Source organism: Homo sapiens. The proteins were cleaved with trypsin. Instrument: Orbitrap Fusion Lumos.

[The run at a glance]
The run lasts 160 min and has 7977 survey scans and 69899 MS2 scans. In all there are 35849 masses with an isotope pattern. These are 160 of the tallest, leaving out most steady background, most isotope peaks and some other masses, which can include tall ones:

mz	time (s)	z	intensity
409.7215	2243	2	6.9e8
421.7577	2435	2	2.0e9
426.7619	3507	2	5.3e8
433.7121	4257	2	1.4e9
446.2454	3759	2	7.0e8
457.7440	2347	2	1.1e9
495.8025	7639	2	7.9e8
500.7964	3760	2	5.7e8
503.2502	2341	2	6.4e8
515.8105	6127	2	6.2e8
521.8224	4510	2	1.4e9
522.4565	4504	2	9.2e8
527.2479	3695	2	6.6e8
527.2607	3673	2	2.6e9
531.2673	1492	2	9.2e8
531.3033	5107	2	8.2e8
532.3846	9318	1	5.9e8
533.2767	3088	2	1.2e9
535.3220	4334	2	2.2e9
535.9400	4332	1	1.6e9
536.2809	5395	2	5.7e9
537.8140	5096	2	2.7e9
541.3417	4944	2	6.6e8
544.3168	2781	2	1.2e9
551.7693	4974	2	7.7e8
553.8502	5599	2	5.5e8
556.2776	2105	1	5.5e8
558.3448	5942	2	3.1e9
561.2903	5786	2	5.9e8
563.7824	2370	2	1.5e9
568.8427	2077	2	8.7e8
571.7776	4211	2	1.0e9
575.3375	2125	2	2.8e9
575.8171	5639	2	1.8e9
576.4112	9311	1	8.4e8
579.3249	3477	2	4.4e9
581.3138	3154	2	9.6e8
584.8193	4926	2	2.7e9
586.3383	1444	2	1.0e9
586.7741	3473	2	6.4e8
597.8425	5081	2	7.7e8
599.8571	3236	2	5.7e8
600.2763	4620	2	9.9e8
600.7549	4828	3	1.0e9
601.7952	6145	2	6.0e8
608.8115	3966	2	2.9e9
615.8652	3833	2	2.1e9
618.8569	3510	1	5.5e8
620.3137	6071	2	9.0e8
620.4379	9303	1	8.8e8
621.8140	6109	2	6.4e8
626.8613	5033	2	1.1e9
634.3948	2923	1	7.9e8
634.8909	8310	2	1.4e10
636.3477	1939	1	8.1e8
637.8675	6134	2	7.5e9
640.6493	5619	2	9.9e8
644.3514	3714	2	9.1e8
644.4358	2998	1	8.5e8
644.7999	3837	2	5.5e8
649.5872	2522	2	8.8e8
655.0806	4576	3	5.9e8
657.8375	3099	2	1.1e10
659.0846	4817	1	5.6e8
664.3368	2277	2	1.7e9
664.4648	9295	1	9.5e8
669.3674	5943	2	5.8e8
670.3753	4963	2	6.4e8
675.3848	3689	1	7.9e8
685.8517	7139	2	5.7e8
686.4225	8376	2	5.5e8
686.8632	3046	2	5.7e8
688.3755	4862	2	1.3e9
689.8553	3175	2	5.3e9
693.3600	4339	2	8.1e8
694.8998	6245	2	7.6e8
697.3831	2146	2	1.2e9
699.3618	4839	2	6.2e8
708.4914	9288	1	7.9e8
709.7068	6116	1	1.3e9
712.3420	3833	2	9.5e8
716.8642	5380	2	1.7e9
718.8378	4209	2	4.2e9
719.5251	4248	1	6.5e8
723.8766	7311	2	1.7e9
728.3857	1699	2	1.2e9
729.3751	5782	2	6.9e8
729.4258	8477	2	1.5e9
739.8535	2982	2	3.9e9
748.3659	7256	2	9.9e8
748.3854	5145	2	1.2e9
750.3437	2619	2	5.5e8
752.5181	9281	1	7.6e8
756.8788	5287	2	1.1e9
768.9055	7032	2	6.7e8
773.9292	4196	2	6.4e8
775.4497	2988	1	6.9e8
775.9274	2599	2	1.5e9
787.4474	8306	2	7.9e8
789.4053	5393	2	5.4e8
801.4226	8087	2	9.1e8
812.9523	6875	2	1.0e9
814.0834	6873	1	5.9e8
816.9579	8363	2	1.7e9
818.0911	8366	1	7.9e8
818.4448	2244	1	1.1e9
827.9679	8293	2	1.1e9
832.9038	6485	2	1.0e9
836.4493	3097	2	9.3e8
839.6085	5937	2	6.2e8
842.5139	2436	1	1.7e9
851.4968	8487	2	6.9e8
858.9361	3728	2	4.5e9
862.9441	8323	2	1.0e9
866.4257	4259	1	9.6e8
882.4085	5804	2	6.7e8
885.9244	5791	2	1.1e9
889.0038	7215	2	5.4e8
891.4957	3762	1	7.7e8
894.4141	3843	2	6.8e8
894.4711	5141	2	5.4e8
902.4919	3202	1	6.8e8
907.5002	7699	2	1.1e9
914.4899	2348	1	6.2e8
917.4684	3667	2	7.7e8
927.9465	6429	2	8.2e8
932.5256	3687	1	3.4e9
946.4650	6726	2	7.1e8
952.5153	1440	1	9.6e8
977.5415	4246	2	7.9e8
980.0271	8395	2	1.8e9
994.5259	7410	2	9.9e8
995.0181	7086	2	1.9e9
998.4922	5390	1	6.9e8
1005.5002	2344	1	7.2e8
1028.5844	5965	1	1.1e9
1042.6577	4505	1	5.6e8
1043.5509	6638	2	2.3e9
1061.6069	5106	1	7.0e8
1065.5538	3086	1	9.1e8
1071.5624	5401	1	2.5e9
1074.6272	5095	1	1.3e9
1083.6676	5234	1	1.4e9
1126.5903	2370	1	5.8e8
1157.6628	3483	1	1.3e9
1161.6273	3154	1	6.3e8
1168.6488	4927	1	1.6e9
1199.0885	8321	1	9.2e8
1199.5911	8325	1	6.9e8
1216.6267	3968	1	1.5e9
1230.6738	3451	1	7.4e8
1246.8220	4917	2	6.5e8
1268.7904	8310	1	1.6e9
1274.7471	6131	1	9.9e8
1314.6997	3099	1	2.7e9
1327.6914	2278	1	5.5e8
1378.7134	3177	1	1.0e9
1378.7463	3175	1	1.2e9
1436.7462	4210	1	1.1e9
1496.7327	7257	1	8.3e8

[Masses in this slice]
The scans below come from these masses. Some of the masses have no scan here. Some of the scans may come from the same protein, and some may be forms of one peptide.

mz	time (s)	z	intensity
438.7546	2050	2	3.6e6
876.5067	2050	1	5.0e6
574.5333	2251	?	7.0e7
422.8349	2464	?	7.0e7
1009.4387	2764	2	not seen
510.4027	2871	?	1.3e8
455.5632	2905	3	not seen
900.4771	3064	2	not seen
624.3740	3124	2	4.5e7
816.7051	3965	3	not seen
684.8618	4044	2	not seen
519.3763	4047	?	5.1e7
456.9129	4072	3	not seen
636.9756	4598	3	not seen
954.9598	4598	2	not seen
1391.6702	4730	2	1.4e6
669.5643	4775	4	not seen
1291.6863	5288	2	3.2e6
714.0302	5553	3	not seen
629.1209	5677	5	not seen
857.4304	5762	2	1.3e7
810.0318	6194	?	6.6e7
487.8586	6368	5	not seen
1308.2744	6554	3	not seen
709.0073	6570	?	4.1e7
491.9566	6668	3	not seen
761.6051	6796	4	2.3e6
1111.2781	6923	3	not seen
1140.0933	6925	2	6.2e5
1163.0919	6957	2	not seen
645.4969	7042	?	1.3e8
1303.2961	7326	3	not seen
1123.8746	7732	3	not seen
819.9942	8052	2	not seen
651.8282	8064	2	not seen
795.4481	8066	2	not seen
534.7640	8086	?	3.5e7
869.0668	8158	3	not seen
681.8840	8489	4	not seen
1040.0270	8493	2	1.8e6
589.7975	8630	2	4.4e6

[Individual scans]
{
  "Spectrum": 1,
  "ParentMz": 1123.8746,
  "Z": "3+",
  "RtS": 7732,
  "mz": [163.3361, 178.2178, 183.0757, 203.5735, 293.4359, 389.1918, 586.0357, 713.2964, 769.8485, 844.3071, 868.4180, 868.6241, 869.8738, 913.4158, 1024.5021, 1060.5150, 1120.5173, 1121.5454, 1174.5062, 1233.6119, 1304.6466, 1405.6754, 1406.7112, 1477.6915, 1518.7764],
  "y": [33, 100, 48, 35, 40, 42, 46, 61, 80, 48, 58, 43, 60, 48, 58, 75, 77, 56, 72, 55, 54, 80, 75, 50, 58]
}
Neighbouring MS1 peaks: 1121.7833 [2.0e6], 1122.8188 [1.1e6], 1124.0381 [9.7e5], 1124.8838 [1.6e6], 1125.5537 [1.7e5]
Best hit: EALPGPHYYTWGDHGGIITAIAQGMETNELK
Certainty: tentative
Marked peaks: 1405.68 y13+; 1120.52 y10+; 869.87 b16++; 1518.78 y14+; 1024.50 b19-H2O++; 1233.61 y11+; 1304.65 y12+; 183.08 b2-H2O+; 389.19 internal-PGPH

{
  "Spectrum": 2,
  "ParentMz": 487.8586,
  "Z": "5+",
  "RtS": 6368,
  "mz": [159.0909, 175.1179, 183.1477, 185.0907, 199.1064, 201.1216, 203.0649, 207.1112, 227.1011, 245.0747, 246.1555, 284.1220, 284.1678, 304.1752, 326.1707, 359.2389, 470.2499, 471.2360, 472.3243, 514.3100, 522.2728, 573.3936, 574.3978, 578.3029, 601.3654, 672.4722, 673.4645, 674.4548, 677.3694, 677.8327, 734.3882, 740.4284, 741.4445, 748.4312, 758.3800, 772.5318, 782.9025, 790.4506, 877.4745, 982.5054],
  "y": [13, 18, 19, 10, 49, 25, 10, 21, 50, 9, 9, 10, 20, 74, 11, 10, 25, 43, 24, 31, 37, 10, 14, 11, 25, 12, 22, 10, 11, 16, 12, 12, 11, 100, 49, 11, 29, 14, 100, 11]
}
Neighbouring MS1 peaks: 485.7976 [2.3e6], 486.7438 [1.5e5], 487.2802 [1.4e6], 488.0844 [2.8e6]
Best hit: RFPLEDIPLDEKEAAQWLHK
Certainty: good
Marked peaks: 304.18 b2+; 758.38 b6+; 522.27 y13+++; 514.31 b4+; 782.90 y13++; 201.12 b3++; 284.17 y2+; 677.83 y11++; 159.09 Imm-W; 734.39 y12++; 982.51 y8+; 326.17 internal-DIP

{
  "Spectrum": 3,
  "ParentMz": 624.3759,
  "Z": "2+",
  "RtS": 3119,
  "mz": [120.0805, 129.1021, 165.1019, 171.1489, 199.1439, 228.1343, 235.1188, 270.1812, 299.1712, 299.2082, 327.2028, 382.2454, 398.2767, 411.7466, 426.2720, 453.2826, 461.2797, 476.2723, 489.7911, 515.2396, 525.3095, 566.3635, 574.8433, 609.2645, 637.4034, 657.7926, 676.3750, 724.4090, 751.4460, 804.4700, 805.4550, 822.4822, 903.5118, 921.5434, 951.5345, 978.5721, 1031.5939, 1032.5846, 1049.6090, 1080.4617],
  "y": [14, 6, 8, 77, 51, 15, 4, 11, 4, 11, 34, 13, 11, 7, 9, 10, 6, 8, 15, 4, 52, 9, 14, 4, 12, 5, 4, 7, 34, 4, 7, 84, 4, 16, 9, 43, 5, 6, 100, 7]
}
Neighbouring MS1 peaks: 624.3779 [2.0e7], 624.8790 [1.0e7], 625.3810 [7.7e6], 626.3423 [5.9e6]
Best hit: VVGARYIQTLK
Certainty: tentative
Marked peaks: 1049.61 y9+; 171.15 a2+; 525.31 y9++; 199.14 b2+; 327.20 b4+; 921.54 y7+; 228.13 internal-VGA; 574.84 y10++; 299.21 a4+; 129.10 y1-H2O+; 461.28 y7++; 1032.58 y9-NH3+; 1031.59 y9-H2O+

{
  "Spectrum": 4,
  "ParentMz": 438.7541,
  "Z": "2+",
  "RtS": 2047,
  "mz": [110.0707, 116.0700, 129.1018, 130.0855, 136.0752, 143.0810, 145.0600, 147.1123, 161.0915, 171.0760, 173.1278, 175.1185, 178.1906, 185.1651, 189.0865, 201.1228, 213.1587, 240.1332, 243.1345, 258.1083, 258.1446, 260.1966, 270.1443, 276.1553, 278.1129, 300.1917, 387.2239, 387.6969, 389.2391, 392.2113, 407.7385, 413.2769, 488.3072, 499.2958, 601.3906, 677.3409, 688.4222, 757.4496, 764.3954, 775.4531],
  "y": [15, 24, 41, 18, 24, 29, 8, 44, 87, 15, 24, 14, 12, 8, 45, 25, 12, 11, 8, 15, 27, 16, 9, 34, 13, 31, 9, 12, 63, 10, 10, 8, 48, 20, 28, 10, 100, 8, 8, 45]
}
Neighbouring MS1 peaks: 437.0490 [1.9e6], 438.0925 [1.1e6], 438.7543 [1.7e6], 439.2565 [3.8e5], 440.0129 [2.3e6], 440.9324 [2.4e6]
Best hit: TSSLVLEK
Certainty: firm
Marked peaks: 688.42 y6+; 161.09 a2+; 389.24 y3+; 488.31 y4+; 189.09 b2+; 775.45 y7+; 147.11 y1+; 129.10 y1-H2O+; 276.16 y2+; 300.19 internal-SLV; 601.39 y5+; 258.14 y2-H2O+; 201.12 internal-SL; 173.13 internal-SL-CO; 130.09 y1-NH3+; 258.11 b3-H2O+; 171.08 b2-H2O+; 213.16 internal-LV; 387.22 internal-SSLV; 413.28 internal-SLVL; 243.13 internal-LE; 757.45 y7-H2O+; 185.17 internal-LV-CO

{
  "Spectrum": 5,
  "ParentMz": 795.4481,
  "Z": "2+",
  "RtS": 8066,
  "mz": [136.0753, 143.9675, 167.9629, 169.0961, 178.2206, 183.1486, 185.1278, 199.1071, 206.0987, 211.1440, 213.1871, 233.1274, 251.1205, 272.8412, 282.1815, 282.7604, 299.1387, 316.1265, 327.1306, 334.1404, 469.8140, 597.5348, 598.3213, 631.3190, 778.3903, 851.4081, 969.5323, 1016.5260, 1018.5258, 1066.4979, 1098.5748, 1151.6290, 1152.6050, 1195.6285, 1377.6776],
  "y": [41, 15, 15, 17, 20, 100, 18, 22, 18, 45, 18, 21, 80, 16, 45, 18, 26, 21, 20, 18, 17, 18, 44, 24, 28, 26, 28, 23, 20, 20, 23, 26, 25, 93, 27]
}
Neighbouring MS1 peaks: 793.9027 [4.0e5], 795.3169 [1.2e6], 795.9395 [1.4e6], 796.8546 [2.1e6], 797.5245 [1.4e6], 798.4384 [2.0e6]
Best hit: IAPIPEGSAFFILSK
Certainty: good
Marked peaks: 1195.63 y11+; 282.18 b3+; 598.32 y11++; 969.53 y9+; 1098.57 y10+; 185.13 b2+

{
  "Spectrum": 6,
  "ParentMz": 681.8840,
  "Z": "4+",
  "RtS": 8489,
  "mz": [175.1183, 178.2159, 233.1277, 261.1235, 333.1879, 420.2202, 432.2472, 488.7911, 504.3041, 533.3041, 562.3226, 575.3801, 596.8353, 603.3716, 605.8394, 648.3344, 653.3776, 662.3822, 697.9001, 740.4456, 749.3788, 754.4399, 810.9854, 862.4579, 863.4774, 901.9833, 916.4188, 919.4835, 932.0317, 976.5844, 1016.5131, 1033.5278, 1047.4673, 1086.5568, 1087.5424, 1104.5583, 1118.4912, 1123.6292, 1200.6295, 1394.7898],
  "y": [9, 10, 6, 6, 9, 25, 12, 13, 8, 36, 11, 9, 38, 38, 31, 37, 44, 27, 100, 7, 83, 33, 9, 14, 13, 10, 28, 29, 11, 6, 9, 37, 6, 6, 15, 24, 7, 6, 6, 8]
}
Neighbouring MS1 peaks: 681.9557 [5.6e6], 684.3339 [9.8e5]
Best hit: LRPHVPYLFSLALLANGLTDLSSAR
Certainty: firm
Marked peaks: 697.90 b12++; 749.38 y7+; 653.38 b11-H2O++; 596.84 b10-H2O++; 603.37 b5+; 648.33 y6+; 1033.53 y10+; 533.30 y5+; 754.44 b13++; 605.84 b10++; 919.48 y9+; 662.38 b11++; 420.22 y4+; 1104.56 y11+; 1087.54 y11-NH3+; 862.46 y8+; 488.79 b8++; 432.25 b7++; 932.03 b17++; 562.32 b9++; 175.12 y1+; 333.19 y3+; 810.99 b14++; 575.38 a5+; 1394.79 b12+; 504.30 b4+; 1200.63 y12-NH3+; 1123.63 b9+; 233.13 internal-PY-CO; 1086.56 y11-H2O+; 261.12 internal-PY

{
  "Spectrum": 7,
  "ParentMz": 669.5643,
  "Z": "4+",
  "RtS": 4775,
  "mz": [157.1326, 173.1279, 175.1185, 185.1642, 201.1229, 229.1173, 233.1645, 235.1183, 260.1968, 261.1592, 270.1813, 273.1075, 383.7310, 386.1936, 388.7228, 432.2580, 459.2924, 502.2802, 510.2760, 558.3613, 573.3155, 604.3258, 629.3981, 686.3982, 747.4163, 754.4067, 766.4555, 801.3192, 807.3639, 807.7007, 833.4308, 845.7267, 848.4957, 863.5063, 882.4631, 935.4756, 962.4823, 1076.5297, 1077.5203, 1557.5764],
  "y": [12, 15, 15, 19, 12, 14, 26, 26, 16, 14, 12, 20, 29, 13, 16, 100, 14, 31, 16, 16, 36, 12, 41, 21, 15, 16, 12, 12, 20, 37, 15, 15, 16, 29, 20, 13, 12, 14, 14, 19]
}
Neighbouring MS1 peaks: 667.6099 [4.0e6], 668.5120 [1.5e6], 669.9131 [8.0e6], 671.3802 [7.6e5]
Best hit: AALDC(cam)STSHLDEFYSDPHAVAGALK
Certainty: good
Marked peaks: 432.26 y9++; 629.40 y7+; 807.70 y22+++ isotope; 863.51 y9+; 383.73 y8++; 807.36 y22+++; 260.20 y2+; 558.36 y6+; 459.29 y5+; 766.46 y8+

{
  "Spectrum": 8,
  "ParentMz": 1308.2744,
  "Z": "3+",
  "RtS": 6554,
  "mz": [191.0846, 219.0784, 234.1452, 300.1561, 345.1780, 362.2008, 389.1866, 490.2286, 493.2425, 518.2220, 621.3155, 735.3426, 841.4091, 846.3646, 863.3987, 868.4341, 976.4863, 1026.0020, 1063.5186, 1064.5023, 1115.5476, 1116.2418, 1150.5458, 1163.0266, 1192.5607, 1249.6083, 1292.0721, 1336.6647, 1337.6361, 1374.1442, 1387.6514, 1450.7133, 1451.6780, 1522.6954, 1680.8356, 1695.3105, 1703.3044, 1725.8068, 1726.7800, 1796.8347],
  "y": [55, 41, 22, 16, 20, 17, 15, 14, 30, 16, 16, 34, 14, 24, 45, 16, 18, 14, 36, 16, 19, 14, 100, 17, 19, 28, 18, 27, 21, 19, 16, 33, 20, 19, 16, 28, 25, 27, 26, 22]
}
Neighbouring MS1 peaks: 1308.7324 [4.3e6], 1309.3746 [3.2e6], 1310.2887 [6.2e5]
Best hit: SMIGEPTNFVHTAHVGSGDLFSGMNSVSSIQNQMQSK
Certainty: good
Marked peaks: 1150.55 y10+; 191.08 a2+; 863.40 y7+; 219.08 b2+; 1063.52 y9+; 735.34 y6+; 1450.71 y13+; 493.24 y4+; 1249.61 y11+; 1725.81 y16+; 1336.66 y12+; 1703.30 y32++; 846.36 y7-NH3+; 234.15 y2+; 345.18 y3-NH3+; 1192.56 y23-NH3++; 1522.70 b14+; 976.49 y8+; 1163.03 b23-NH3++; 362.20 y3+; 300.16 internal-IGE; 518.22 b5+; 389.19 b4+; 1026.00 b20++; 490.23 a5+

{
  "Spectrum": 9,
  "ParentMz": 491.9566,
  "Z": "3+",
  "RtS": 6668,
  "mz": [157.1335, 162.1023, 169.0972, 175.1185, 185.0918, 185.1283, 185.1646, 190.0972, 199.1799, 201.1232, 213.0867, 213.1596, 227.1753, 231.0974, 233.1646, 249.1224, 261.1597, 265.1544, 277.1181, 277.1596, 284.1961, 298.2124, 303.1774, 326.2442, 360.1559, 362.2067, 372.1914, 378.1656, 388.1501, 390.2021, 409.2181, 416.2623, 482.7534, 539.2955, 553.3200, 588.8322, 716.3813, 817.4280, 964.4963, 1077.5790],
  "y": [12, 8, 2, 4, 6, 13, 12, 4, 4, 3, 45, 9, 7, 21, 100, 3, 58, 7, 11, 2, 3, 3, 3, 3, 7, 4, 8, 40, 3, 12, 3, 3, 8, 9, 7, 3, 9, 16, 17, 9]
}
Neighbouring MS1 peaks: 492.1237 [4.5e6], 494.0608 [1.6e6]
Best hit: LALVLFTYHLQR
Certainty: firm
Marked peaks: 964.50 y7+; 817.43 y6+; 185.13 b2+; 157.13 a2+; 1077.58 y8+; 716.38 y5+; 539.30 y8++; 482.75 y7++; 553.32 y4+; 362.21 internal-LFT; 175.12 y1+; 409.22 y6++; 303.18 y2+; 298.21 b3+; 588.83 y9++; 416.26 y3+; 326.24 internal-LVL; 284.20 internal-ALV; 277.16 y4++

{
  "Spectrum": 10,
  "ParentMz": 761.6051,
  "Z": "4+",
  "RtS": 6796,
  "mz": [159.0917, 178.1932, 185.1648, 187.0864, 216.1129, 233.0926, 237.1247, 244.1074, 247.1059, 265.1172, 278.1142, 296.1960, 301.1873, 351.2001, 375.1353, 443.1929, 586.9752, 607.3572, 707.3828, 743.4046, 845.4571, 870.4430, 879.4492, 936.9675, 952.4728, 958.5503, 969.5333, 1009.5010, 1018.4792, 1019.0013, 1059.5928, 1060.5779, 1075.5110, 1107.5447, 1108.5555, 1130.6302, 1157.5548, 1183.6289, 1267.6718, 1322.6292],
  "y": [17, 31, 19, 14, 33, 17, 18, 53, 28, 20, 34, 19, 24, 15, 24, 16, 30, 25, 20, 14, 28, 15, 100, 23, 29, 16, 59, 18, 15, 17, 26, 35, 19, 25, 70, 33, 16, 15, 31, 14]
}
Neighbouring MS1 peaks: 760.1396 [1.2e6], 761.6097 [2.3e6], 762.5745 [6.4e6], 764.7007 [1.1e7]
Best hit: GWMNEIYNYDPETYHATLTHSVFVR
Certainty: good
Marked peaks: 879.45 y15++; 244.11 b2+; 278.11 internal-YN; 216.11 a2+; 1130.63 y10+; 1267.67 y11+; 845.46 y7+; 247.11 internal-TY-H2O; 1059.59 y9+; 607.36 y5+; 375.14 internal-MNE; 936.97 y16++; 265.12 internal-TY; 1075.51 y18++; 237.12 internal-TY-CO; 1009.50 y17-H2O++; 159.09 Imm-W; 958.55 y8+; 1018.48 y17++; 870.44 y15-H2O++

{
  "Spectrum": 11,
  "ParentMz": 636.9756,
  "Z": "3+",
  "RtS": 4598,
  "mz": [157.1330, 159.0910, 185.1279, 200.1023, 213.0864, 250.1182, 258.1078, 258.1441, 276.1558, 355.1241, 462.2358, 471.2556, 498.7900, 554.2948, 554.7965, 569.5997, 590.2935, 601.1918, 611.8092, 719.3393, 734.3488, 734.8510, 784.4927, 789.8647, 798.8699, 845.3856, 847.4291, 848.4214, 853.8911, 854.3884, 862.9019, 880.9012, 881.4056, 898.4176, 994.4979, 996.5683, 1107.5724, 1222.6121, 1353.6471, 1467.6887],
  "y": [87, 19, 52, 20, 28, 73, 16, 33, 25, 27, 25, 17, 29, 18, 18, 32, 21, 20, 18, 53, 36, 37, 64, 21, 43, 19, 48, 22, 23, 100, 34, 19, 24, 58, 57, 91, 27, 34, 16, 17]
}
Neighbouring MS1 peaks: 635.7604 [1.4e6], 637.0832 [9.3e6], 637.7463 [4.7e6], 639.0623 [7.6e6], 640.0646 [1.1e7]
Best hit: LAQENMDLFKEQWEK
Certainty: firm
Marked peaks: 854.39 y13-NH3++; 157.13 a2+; 898.42 y14++; 994.50 y7+; 719.34 y5+; 185.13 b2+; 847.43 y6+; 798.87 y12++; 734.85 y11++ isotope; 734.35 y11++; 862.90 y13++; 1222.61 y9+; 258.14 y2-H2O+; 1107.57 y8+; 462.24 y3+; 276.16 y2+; 853.89 y13-H2O++; 590.29 y4+; 789.86 y12-H2O++; 200.10 internal-AQ; 159.09 Imm-W; 554.80 y8++ isotope; 611.81 y9++; 554.29 y8++; 1467.69 y11+; 1353.65 y10+; 258.11 internal-QE

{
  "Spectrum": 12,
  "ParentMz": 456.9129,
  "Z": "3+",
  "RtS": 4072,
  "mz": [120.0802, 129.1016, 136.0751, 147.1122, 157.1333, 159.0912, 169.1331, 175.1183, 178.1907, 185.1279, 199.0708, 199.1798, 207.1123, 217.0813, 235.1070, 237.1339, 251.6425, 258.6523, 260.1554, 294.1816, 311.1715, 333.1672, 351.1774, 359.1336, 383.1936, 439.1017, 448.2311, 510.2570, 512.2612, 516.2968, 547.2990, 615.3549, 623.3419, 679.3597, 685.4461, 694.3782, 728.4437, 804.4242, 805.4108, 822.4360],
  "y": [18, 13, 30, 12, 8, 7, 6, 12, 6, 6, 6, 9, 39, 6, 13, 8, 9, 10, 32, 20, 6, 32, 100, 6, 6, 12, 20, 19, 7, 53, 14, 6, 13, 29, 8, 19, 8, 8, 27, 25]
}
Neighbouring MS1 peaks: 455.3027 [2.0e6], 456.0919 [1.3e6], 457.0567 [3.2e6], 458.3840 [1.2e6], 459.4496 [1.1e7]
Best hit: HVNPVQALSEFK
Certainty: firm
Marked peaks: 351.18 b3+; 333.17 b3-H2O+; 805.41 y7-NH3+; 822.44 y7+; 294.18 y2+; 448.23 b4+; 510.26 y4+; 694.38 y6+; 120.08 Imm-F; 547.30 b5+; 129.10 y1-H2O+; 623.34 y5+; 147.11 y1+; 237.13 b2+; 157.13 internal-AL-CO; 804.42 y7-H2O+; 199.07 internal-SE-H2O; 311.17 internal-VNP; 217.08 internal-SE; 185.13 internal-AL

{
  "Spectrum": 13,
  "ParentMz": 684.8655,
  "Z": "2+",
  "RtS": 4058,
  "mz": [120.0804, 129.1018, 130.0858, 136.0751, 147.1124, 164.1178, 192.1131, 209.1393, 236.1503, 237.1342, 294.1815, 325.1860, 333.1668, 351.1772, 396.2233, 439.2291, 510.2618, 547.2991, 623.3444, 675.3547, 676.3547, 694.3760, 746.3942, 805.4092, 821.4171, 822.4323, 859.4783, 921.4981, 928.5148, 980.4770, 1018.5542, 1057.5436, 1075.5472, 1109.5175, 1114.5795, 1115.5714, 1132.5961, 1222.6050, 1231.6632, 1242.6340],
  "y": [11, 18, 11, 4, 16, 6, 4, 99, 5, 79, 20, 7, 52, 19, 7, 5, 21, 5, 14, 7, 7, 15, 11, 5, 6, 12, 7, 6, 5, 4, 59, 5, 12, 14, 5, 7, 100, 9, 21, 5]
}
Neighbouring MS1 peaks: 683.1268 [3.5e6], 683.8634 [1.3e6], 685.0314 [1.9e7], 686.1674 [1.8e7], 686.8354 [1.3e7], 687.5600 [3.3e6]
The same neutral mass as scan 12, at another charge and at about the same time. Recurring here: scan 12's b3+, b5+, y1+, y2+, y4+, y5+, y6+ and y7+.
Best hit: HVNPVQALSEFK
Certainty: firm
Marked peaks: 1132.60 y10+; 209.14 a2+; 237.13 b2+; 1018.55 y9+; 333.17 b3-H2O+; 1231.66 y11+; 510.26 y4+; 294.18 y2+; 351.18 b3+; 129.10 y1-H2O+; 147.11 y1+; 694.38 y6+; 623.34 y5+; 822.43 y7+; 1075.55 b10+; 120.08 Imm-F; 130.09 y1-NH3+; 746.39 b7+; 1222.61 b11+; 676.35 p-NH3++; 1115.57 y10-NH3+; 859.48 b8+; 396.22 internal-PVQA; 325.19 internal-PVQ; 675.35 b6+; 921.50 y8+; 1114.58 y10-H2O+; 1057.54 b10-H2O+; 439.23 internal-NPVQ; 547.30 b5+; 805.41 y7-NH3+

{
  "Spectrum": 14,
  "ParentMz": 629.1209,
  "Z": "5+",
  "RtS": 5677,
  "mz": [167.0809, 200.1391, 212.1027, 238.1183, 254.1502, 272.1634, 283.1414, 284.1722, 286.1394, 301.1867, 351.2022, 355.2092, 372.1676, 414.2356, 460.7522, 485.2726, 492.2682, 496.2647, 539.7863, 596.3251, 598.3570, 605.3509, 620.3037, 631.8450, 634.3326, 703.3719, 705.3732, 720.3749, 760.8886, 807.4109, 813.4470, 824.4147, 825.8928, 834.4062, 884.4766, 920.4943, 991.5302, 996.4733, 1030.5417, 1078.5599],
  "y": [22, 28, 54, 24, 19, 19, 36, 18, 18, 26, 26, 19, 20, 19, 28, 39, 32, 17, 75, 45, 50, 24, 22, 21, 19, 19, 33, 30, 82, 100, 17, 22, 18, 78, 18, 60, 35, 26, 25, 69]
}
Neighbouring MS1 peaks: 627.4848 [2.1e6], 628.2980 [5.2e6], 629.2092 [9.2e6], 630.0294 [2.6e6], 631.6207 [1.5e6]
Best hit: no confident match
Part of the spectrum fits: KVADALTNAVAHVDDM(ox)PNALSALSDLHAHK (5+, m/z 628.92): 284.17 y2+; 355.21 y3+; 414.24 b4+; 485.27 b5+; 492.27 y4+; 598.36 b6+; 605.35 y5+; 720.37 y6+; 807.41 y7+; 813.45 b8+; 920.49 y8+; 991.53 y9+; 1078.56 y10+

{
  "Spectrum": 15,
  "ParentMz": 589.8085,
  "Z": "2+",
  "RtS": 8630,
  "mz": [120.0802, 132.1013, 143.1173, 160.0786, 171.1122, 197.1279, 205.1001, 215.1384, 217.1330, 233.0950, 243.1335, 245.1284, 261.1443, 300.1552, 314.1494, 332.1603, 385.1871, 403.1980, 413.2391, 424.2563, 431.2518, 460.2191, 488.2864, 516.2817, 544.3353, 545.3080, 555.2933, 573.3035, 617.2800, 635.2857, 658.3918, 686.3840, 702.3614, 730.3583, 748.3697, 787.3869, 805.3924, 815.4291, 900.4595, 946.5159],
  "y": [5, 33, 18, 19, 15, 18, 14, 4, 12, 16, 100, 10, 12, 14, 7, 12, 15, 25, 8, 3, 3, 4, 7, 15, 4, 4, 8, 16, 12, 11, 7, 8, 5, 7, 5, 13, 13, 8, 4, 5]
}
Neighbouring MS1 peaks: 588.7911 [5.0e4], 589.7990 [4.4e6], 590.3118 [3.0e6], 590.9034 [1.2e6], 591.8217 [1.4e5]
Best hit: MTPFSAIGLEL
Certainty: firm
Marked peaks: 243.13 y2-H2O+; 132.10 y1+; 403.20 internal-PFSA; 143.12 internal-IG-CO; 233.10 b2+; 573.30 internal-PFSAIG; 171.11 internal-IG; 516.28 internal-PFSAI; 205.10 a2+; 300.16 internal-GLE; 787.39 b8-H2O+; 805.39 b8+; 332.16 internal-PFS; 617.28 b6-H2O+; 261.14 y2+; 217.13 internal-PF-CO; 635.29 b6+; 245.13 internal-PF; 413.24 y4-H2O+; 314.15 internal-PFS-H2O; 730.36 b7-H2O+; 120.08 Imm-F; 946.52 y9+; 748.37 b7+; 900.46 b9-H2O+; 544.34 y5+; 431.25 y4+

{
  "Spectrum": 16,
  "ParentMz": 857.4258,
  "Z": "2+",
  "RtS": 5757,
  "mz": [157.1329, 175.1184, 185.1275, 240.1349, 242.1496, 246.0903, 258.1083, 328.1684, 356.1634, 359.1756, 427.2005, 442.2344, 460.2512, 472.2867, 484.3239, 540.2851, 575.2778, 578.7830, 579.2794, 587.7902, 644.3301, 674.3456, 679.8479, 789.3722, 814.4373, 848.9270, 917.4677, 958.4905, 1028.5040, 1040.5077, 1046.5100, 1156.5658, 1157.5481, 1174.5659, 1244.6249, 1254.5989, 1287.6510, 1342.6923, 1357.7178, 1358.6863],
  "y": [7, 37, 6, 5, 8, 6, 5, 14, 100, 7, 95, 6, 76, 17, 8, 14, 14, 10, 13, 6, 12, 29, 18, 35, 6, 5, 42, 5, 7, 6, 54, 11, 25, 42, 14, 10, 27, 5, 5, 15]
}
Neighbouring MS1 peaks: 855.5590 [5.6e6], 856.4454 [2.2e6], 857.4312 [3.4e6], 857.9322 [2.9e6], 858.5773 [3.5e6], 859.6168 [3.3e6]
Best hit: C(pyrocam)VIALQEKDVDGLDR
Certainty: fair
Marked peaks: 356.16 b3+; 427.20 b4+; 460.25 y4+; 1046.51 y9+; 917.47 y8+; 1174.57 y10+; 175.12 y1+; 789.37 y7+; 674.35 y6+; 1287.65 y11+; 1157.55 y10-NH3+; 679.85 y12++; 1358.69 y12+; 328.17 a3+; 575.28 y5+; 540.29 b5+; 579.28 y10-NH3++; 644.33 y11++; 1156.57 y10-H2O+; 578.78 y10-H2O++; 1254.60 b11+; 242.15 internal-LQ; 157.13 internal-IA-CO; 1028.50 y9-H2O+; 587.79 y10++; 185.13 internal-IA; 1040.51 b9+; 258.11 internal-QE

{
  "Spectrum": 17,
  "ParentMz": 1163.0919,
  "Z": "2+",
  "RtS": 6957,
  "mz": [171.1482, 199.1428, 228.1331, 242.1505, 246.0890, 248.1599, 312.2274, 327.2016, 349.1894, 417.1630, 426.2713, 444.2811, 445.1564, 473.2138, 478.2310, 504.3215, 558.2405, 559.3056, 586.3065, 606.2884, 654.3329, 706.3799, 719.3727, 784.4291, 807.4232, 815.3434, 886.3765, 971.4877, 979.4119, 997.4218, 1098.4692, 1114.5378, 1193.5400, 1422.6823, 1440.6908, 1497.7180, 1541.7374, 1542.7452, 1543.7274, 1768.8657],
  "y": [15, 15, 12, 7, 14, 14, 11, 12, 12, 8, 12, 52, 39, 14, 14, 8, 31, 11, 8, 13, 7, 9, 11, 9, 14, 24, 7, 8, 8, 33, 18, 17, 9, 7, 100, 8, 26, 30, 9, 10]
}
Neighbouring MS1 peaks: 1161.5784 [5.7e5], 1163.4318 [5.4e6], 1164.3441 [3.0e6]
Best hit: VVLNMNLTPTQGSYTFDPVTK
Certainty: firm
Marked peaks: 1440.69 y13+; 444.28 y4+; 1542.75 y14+ isotope; 1541.74 y14+; 1114.54 y10+; 171.15 a2+; 199.14 b2+; 246.09 internal-NM; 807.42 y7+; 473.21 internal-LNMN; 248.16 y2+; 426.27 b4+; 228.13 internal-LN; 327.20 internal-VLN; 312.23 b3+; 559.31 y5+; 1768.87 y16+; 784.43 b7+; 706.38 y6+; 654.33 b6-NH3+; 1422.68 y13-H2O+

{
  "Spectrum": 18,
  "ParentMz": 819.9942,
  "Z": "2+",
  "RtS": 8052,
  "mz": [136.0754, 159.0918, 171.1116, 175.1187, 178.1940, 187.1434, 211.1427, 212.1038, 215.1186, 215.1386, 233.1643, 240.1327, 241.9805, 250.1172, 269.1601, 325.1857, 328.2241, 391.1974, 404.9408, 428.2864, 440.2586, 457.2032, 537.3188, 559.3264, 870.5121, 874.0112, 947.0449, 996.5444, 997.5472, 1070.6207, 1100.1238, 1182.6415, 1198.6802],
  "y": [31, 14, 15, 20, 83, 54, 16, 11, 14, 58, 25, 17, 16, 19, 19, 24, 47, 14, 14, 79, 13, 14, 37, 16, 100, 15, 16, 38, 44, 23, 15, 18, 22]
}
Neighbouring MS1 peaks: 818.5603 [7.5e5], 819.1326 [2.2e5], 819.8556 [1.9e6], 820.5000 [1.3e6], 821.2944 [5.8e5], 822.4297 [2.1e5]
Best hit: TIIIQTVPTLMPLAK
Certainty: firm
Marked peaks: 870.51 y8+; 428.29 y4+; 215.14 b2+; 187.14 a2+; 328.22 b3+; 1070.62 y10+; 1198.68 y11+; 211.14 internal-PL; 559.33 y5+

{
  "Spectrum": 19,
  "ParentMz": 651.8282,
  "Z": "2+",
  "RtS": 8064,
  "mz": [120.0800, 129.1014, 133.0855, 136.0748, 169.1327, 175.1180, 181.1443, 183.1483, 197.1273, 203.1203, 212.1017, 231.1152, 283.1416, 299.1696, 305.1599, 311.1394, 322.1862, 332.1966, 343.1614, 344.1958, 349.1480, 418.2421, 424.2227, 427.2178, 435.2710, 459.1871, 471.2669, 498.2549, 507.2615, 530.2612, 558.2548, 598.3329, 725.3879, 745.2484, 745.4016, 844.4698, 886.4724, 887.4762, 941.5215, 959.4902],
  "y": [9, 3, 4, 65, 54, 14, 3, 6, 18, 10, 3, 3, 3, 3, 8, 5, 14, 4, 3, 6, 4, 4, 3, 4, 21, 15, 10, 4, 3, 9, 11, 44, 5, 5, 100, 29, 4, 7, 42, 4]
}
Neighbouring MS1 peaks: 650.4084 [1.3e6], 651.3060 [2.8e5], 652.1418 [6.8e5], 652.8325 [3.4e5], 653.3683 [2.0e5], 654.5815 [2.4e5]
Best hit: (pyro)-ESYPVFYLFR
Certainty: fair
Marked peaks: 745.40 y5+; 136.07 Imm-Y; 169.13 internal-PV-CO; 598.33 y4+; 941.52 y7+; 844.47 y6+; 435.27 y3+; 197.13 internal-PV; 459.19 b4+; 322.19 y2+; 175.12 y1+; 558.25 b5+; 471.27 y7++; 120.08 Imm-F; 530.26 a5+; 305.16 y2-NH3+; 344.20 internal-PVF; 311.14 internal-FY; 418.24 y3-NH3+; 507.26 internal-YPVF; 424.22 internal-FYL; 283.14 internal-FY-CO

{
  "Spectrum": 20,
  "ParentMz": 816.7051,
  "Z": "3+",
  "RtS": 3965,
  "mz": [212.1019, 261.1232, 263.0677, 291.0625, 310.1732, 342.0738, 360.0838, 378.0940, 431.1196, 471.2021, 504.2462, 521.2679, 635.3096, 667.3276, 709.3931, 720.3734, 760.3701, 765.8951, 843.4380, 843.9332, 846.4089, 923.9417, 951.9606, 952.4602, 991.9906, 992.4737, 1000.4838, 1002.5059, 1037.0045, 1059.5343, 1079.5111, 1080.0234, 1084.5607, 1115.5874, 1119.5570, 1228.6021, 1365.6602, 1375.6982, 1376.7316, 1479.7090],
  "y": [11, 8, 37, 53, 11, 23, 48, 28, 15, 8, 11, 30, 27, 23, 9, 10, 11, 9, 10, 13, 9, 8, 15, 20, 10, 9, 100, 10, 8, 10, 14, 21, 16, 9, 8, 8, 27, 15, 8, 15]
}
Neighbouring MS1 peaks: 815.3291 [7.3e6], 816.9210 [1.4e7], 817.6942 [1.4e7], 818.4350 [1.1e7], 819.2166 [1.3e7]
Best hit: no reliable match

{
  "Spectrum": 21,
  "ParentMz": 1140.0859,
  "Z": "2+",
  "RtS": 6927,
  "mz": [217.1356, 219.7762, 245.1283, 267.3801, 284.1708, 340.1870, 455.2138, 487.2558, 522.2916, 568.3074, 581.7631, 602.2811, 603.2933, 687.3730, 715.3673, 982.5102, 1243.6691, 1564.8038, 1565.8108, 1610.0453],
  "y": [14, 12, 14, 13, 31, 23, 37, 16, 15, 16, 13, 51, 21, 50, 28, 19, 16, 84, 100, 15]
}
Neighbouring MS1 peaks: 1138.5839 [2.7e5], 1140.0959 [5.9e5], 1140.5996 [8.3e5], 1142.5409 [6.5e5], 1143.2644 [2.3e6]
Relative to scan 2, this peptide measures about 156.10 Da lighter. The peaks in common include that scan's y2+ and y8+. Moved by the same mass: scan 2's b6+ to 602.28 (b5+ here).
Best hit: FPLEDIPLDEKEAAQWLHK
Certainty: good
Marked peaks: 1565.81 y13+ isotope; 1564.80 y13+; 602.28 b5+; 687.37 a6+; 455.21 internal-PLED; 284.17 y2+; 715.37 b6+; 340.19 internal-PLE; 982.51 y8+; 487.26 b4+; 245.13 b2+; 217.14 a2+

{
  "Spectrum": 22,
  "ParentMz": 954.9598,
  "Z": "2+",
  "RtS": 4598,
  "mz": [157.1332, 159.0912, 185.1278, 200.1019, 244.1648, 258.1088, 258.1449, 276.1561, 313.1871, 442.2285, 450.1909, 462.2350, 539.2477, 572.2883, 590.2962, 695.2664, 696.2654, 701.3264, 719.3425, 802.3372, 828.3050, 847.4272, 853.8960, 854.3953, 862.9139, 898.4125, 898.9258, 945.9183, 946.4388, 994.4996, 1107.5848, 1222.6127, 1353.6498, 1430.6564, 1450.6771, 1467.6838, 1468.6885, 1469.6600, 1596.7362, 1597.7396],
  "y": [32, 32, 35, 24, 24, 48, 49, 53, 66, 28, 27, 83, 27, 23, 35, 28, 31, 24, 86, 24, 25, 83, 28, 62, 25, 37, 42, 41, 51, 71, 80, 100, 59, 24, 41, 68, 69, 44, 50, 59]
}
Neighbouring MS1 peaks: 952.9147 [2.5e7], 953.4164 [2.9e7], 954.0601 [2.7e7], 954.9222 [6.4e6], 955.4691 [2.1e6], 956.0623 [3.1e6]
Same neutral mass as scan 11, in a different charge state and at about the same time. Recurring here: that scan's y6+, y7+, y8+, y9+, y10+, y11+, y13++ and y14++.
Best hit: LAQENMDLFKEQWEK
Certainty: firm
Marked peaks: 1222.61 y9+; 719.34 y5+; 462.24 y3+; 847.43 y6+; 1107.58 y8+; 994.50 y7+; 1468.69 y11+ isotope; 1467.68 y11+; 313.19 b3+; 854.40 y13-NH3++; 1597.74 y12+ isotope; 1353.65 y10+; 276.16 y2+; 946.44 p-NH3++; 1596.74 y12+; 258.14 y2-H2O+; 258.11 internal-QE; 1450.68 y11-NH3+; 898.41 y14++; 185.13 b2+; 590.30 y4+; 159.09 Imm-W; 157.13 a2+; 442.23 b4+; 853.90 y13-H2O++; 539.25 b5-NH3+; 862.91 y13++; 1430.66 b12-NH3+; 802.34 b7+; 200.10 internal-AQ; 701.33 y5-H2O+; 572.29 y4-H2O+

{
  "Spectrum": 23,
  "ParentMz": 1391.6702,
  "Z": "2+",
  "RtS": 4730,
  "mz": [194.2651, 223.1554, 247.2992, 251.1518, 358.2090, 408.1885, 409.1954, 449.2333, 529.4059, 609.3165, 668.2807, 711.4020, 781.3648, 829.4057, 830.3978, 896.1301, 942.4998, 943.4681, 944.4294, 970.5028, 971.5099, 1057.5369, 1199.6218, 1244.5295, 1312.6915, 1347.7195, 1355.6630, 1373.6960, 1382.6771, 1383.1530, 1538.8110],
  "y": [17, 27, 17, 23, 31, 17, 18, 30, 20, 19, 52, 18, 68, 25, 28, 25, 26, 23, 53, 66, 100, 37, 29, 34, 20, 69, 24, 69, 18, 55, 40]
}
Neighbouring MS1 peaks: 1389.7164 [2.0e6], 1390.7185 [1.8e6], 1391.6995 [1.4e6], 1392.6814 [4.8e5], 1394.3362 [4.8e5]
Best hit: HIDC(cam)AAIYGNEPEIGEALKEDVGPGK
Certainty: good
Marked peaks: 781.36 b7+; 1383.15 p-NH3++; 944.43 b8+; 668.28 b6+; 1538.81 y15+; 1244.53 b11+; 358.21 y4+; 1199.62 y12+; 223.16 a2+; 251.15 b2+; 1312.69 y13+; 1382.68 p-H2O++

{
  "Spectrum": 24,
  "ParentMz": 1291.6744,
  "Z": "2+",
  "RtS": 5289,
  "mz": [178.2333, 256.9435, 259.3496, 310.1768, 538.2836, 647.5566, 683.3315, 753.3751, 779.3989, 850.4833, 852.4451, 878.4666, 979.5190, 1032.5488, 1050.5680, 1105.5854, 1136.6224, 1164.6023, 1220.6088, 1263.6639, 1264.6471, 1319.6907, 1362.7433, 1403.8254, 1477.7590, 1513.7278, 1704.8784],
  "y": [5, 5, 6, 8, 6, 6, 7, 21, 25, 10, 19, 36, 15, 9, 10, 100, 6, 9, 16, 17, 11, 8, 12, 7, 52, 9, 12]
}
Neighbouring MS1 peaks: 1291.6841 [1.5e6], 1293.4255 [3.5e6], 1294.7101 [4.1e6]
Best hit: unassigned

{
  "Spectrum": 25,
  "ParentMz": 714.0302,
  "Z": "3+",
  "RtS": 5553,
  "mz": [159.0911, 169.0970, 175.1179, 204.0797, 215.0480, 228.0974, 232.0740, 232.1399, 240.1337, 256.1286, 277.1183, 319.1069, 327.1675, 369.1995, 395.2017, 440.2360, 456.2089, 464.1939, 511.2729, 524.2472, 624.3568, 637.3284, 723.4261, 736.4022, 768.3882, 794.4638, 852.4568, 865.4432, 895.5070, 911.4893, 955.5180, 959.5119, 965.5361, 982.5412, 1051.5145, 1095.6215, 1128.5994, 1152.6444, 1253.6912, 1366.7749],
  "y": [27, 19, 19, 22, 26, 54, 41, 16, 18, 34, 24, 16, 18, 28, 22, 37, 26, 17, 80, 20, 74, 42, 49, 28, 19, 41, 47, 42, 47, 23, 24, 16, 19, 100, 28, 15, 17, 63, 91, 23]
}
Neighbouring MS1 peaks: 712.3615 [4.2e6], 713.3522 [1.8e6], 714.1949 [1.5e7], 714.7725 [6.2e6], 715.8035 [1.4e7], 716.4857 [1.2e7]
Best hit: AC(cam)SPAASEITGLSTAVLAAHGR
Certainty: firm
Marked peaks: 982.54 y10+; 1253.69 y13+; 511.27 y5+; 624.36 y6+; 1152.64 y12+; 723.43 y7+; 895.51 y9+; 794.46 y8+; 232.07 b2+; 440.24 y4+; 256.13 internal-SPA; 369.20 y3+; 456.21 internal-PAASE; 911.49 y19++; 1366.77 y14+; 204.08 a2+; 169.10 internal-PA; 175.12 y1+; 327.17 internal-SPAA; 240.13 internal-PAA; 319.11 b3+; 232.14 y2+; 1095.62 y11+

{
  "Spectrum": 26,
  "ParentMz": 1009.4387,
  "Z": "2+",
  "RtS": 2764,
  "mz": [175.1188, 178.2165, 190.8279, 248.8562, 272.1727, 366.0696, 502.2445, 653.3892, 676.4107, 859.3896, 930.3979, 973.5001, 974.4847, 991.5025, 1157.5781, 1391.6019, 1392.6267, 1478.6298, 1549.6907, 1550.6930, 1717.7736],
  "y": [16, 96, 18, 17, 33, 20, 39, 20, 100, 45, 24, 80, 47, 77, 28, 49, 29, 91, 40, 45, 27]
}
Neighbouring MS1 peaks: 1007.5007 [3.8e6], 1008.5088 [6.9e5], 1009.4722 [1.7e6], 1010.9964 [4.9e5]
Best hit: GDQPAASGDSDDD(-h2o)EPPPLPR
Certainty: speculative
Alternatives: GDQPAASGD(-h2o)SDDDEPPPLPR (speculative); GDQPAASGDSD(-h2o)DDEPPPLPR (speculative); GDQPAASGDSDD(-h2o)DEPPPLPR (speculative)
These differ only in where the modification sits.
Marked peaks for the first candidate: 676.41 y6+; 1478.63 y14+; 1391.60 y13+; 1550.69 y15+ isotope; 859.39 y17++; 1549.69 y15+; 272.17 y2+; 1717.77 y17+; 175.12 y1+

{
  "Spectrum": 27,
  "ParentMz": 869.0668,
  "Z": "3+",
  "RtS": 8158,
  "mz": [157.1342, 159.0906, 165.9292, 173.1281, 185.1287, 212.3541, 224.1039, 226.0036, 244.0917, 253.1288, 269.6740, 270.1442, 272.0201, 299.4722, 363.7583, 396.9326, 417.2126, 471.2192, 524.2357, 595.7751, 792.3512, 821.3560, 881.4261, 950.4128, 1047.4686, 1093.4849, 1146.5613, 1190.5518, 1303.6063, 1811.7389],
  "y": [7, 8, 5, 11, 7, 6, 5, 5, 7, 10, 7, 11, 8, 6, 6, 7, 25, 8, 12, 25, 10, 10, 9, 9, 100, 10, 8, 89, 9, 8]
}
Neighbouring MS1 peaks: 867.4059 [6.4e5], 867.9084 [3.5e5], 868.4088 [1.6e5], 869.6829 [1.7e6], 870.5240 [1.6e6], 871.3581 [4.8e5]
Best hit: ALIGEMGMTFSSAYVPSALC(cam)C(cam)PSR
Certainty: tentative
Marked peaks: 1047.47 y9+; 524.24 y9++; 792.35 y6+; 950.41 y8+; 1146.56 y10+; 185.13 b2+; 157.13 a2+

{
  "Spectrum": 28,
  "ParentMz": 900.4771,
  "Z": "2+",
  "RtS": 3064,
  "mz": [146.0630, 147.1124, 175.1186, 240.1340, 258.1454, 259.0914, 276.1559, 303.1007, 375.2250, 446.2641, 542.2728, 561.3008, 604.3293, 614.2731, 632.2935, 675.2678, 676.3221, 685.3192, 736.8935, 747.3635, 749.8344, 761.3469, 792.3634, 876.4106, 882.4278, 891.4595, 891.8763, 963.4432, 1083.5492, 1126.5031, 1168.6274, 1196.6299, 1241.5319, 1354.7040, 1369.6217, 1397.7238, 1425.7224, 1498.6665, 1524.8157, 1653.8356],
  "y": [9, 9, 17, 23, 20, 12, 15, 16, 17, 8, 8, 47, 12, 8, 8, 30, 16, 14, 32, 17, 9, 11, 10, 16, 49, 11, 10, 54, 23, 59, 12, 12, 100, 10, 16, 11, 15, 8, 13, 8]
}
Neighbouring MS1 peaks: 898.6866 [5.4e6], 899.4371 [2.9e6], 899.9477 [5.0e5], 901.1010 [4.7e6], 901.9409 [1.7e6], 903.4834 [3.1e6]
Best hit: IVDVRDEQQISAAVEK
Certainty: good
Marked peaks: 736.89 y13++; 1083.55 b9+; 258.15 y2-H2O+; 375.23 y3+; 276.16 y2+; 1425.72 b13+; 1524.82 b14+; 604.33 y6+; 1168.63 a10+; 1196.63 b10+; 891.46 p-H2O++; 1354.70 b12+; 147.11 y1+; 446.26 y4+; 1653.84 b15+; 542.27 b9++

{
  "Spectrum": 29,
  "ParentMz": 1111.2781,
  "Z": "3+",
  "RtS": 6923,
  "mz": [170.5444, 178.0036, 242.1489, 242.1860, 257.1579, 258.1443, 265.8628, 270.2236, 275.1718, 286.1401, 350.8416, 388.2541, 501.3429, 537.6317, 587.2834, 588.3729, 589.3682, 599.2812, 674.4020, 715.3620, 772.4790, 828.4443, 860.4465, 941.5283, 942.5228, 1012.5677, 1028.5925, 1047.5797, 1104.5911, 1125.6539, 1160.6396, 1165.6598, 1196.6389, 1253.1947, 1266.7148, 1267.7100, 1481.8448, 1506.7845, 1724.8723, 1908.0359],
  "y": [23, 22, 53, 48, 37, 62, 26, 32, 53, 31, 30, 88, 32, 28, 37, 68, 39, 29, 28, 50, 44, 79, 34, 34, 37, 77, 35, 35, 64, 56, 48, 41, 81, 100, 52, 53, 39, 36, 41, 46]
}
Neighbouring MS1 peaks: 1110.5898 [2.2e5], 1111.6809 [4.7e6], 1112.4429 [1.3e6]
Best hit: LKETDQILAINGQALDQTITHQQAISILQK
Certainty: firm
Marked peaks: 388.25 y3+; 828.44 b7+; 1012.57 b9+; 588.37 y5+; 258.14 y2-NH3+; 1125.65 b10+; 275.17 y2+; 242.15 internal-QI; 1267.71 y11+ isotope; 1266.71 y11+; 715.36 b6+; 242.19 b2+; 1160.64 y21++; 1908.04 y17+; 772.48 y7+; 1165.66 y10+; 1028.59 y9+; 941.53 b8+; 501.34 y4+

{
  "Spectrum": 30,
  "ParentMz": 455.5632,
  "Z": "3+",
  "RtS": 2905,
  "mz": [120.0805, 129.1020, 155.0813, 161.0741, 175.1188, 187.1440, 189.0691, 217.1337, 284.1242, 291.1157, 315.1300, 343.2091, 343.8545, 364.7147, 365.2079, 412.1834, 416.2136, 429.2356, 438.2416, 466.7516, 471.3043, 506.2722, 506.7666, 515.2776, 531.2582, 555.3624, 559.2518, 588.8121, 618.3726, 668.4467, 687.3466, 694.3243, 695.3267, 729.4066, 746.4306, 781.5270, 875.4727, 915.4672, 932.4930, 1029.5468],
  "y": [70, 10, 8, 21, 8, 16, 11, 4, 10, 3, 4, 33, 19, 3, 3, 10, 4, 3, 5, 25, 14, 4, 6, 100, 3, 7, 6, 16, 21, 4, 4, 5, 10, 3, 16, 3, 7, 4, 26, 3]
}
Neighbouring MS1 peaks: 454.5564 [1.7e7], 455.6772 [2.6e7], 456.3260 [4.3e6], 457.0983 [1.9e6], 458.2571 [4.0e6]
Best hit: GMFPGEQFKPAR
Certainty: firm
Marked peaks: 515.28 y9++; 120.08 Imm-F; 343.21 y3+; 932.49 y8+; 466.75 y8++; 161.07 a2+; 618.37 y5+; 343.85 y9+++; 746.43 y6+; 588.81 y10++; 471.30 y4+; 189.07 b2+; 412.18 internal-PGEQ; 284.12 internal-PGE; 175.12 y1+; 155.08 internal-PG; 875.47 y7+; 506.77 y9-NH3++; 559.25 internal-PGEQF; 438.24 y7++; 687.35 internal-PGEQFK; 506.27 y9-H2O++; 315.13 internal-GEQ; 915.47 y8-NH3+; 365.21 y6-NH3++; 429.24 y7-H2O++; 1029.55 y9+; 729.41 y6-NH3+

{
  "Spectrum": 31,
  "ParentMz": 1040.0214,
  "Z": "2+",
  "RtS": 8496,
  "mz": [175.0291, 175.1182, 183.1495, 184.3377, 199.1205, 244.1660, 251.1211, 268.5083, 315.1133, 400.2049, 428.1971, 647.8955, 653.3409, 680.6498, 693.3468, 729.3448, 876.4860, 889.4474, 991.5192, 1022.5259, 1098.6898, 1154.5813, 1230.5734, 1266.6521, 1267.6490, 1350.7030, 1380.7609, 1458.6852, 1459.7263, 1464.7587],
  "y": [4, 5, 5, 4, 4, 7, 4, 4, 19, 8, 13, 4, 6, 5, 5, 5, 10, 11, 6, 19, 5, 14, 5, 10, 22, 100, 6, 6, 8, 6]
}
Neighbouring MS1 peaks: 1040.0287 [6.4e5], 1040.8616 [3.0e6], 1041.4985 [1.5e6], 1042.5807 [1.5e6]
Best hit: LGMPGC(cam)LPVYDALAGEFIR
Certainty: good
Marked peaks: 1350.70 y12+; 315.11 internal-PGC(cam); 1154.58 y10+; 428.20 internal-PGC(cam)L; 889.45 y16++; 876.49 y8+; 991.52 y9+; 729.34 b7+; 175.12 y1+

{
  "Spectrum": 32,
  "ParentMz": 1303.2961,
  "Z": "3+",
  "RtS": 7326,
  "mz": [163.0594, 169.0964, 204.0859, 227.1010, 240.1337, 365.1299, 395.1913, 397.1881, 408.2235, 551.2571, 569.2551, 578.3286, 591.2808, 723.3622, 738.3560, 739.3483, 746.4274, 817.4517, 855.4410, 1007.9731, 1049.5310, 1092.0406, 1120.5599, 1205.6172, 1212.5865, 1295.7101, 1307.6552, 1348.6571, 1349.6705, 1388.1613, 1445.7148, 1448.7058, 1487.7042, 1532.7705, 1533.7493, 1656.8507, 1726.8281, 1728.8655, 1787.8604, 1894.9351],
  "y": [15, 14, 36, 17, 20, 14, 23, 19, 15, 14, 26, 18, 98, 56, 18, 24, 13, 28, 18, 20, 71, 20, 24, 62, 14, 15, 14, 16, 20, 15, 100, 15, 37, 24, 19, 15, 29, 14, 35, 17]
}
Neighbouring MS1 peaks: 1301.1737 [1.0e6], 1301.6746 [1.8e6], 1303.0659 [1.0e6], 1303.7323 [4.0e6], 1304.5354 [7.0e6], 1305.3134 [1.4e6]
Best hit: GC(cam)FAC(cam)VSKPPALQAPAAPAPEPSASPPMAPTLFPMESK
Certainty: good
Marked peaks: 1445.71 y13+; 591.28 y5+; 1049.53 y9+; 723.36 y13++; 1487.70 b14+; 1787.86 y17+; 1726.83 b17+; 569.26 internal-PEPSAS; 1120.56 y10+; 1532.77 y14+; 395.19 internal-PAPE; 240.13 internal-APA; 1349.67 y12+ isotope; 397.19 internal-PPMA; 578.33 internal-PPALQA; 738.36 y6+; 1894.94 b19+; 227.10 internal-PE; 1348.66 y12+; 408.22 internal-PAAPA; 1656.85 y33++; 169.10 internal-PA; 365.13 b3+

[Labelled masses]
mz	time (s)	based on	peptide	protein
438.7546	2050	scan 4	TSSLVLEK	TEX2
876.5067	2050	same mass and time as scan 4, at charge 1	TSSLVLEK	TEX2
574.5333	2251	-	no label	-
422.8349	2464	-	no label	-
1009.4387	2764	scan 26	GDQPAASGDSDDD(-h2o)EPPPLPR (only a guess)	PGRMC1, if the peptide is right
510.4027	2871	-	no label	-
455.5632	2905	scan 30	GMFPGEQFKPAR	AGPAT3
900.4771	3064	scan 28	IVDVRDEQQISAAVEK	HSDL2
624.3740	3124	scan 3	VVGARYIQTLK (only a guess)	CHID1, if the peptide is right
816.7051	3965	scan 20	no label	-
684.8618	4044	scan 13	HVNPVQALSEFK	CTNNA1
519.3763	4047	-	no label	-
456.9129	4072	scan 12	HVNPVQALSEFK	CTNNA1
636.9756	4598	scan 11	LAQENMDLFKEQWEK	CTNNA1
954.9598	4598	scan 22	LAQENMDLFKEQWEK	CTNNA1
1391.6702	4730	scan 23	HIDC(cam)AAIYGNEPEIGEALKEDVGPGK	AKR1A1
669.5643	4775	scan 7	AALDC(cam)STSHLDEFYSDPHAVAGALK	ARHGAP17
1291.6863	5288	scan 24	no label	-
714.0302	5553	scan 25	AC(cam)SPAASEITGLSTAVLAAHGR	TREX1
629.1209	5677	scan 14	no label	-
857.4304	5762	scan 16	C(pyrocam)VIALQEKDVDGLDR (uncertain)	CTNNA1, if the peptide is right
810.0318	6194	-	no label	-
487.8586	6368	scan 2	RFPLEDIPLDEKEAAQWLHK	AGPAT3
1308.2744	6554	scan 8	SMIGEPTNFVHTAHVGSGDLFSGMNSVSSIQNQMQSK	CDC42SE2
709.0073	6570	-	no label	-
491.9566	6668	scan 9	LALVLFTYHLQR	DHRSX
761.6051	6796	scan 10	GWMNEIYNYDPETYHATLTHSVFVR	TEX2
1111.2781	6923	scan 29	LKETDQILAINGQALDQTITHQQAISILQK	MPDZ
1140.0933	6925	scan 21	FPLEDIPLDEKEAAQWLHK	AGPAT3
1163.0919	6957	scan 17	VVLNMNLTPTQGSYTFDPVTK	AP3M1
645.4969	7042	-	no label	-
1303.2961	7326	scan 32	GC(cam)FAC(cam)VSKPPALQAPAAPAPEPSASPPMAPTLFPMESK	IFITM10
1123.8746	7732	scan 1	EALPGPHYYTWGDHGGIITAIAQGMETNELK (uncertain)	SORL1, if the peptide is right
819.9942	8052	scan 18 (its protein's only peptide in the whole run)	TIIIQTVPTLMPLAK	ATF6 (rests on one peptide)
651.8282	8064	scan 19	(pyro)-ESYPVFYLFR (uncertain)	ERP29, if the peptide is right
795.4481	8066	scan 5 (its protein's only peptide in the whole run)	IAPIPEGSAFFILSK	CACNA1D (rests on one peptide)
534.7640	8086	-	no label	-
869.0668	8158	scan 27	ALIGEMGMTFSSAYVPSALC(cam)C(cam)PSR (uncertain)	GNS, if the peptide is right
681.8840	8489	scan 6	LRPHVPYLFSLALLANGLTDLSSAR	SLC16A8
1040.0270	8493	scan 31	LGMPGC(cam)LPVYDALAGEFIR	ERP29
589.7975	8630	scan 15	MTPFSAIGLEL	CANX

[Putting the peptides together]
- Scans 2, 21 and 30: 3 peptides of 1-acyl-sn-glycerol-3-phosphate acyltransferase gamma (AGPAT3, Q9NRZ7). These scans cover residues 257-276 and 292-303 of its 376 residues.
- Scans 4 and 10: 2 peptides of Testis-expressed protein 2 (TEX2, Q8IWB9). These scans cover residues 397-404 and 549-573 of its 1127 residues.
- Scans 11, 12, 13 and 22: 2 peptides of Catenin alpha-1 (CTNNA1, P35221). These scans cover residues 479-493 and 890-901 of its 906 residues. Scan 16 may belong here too.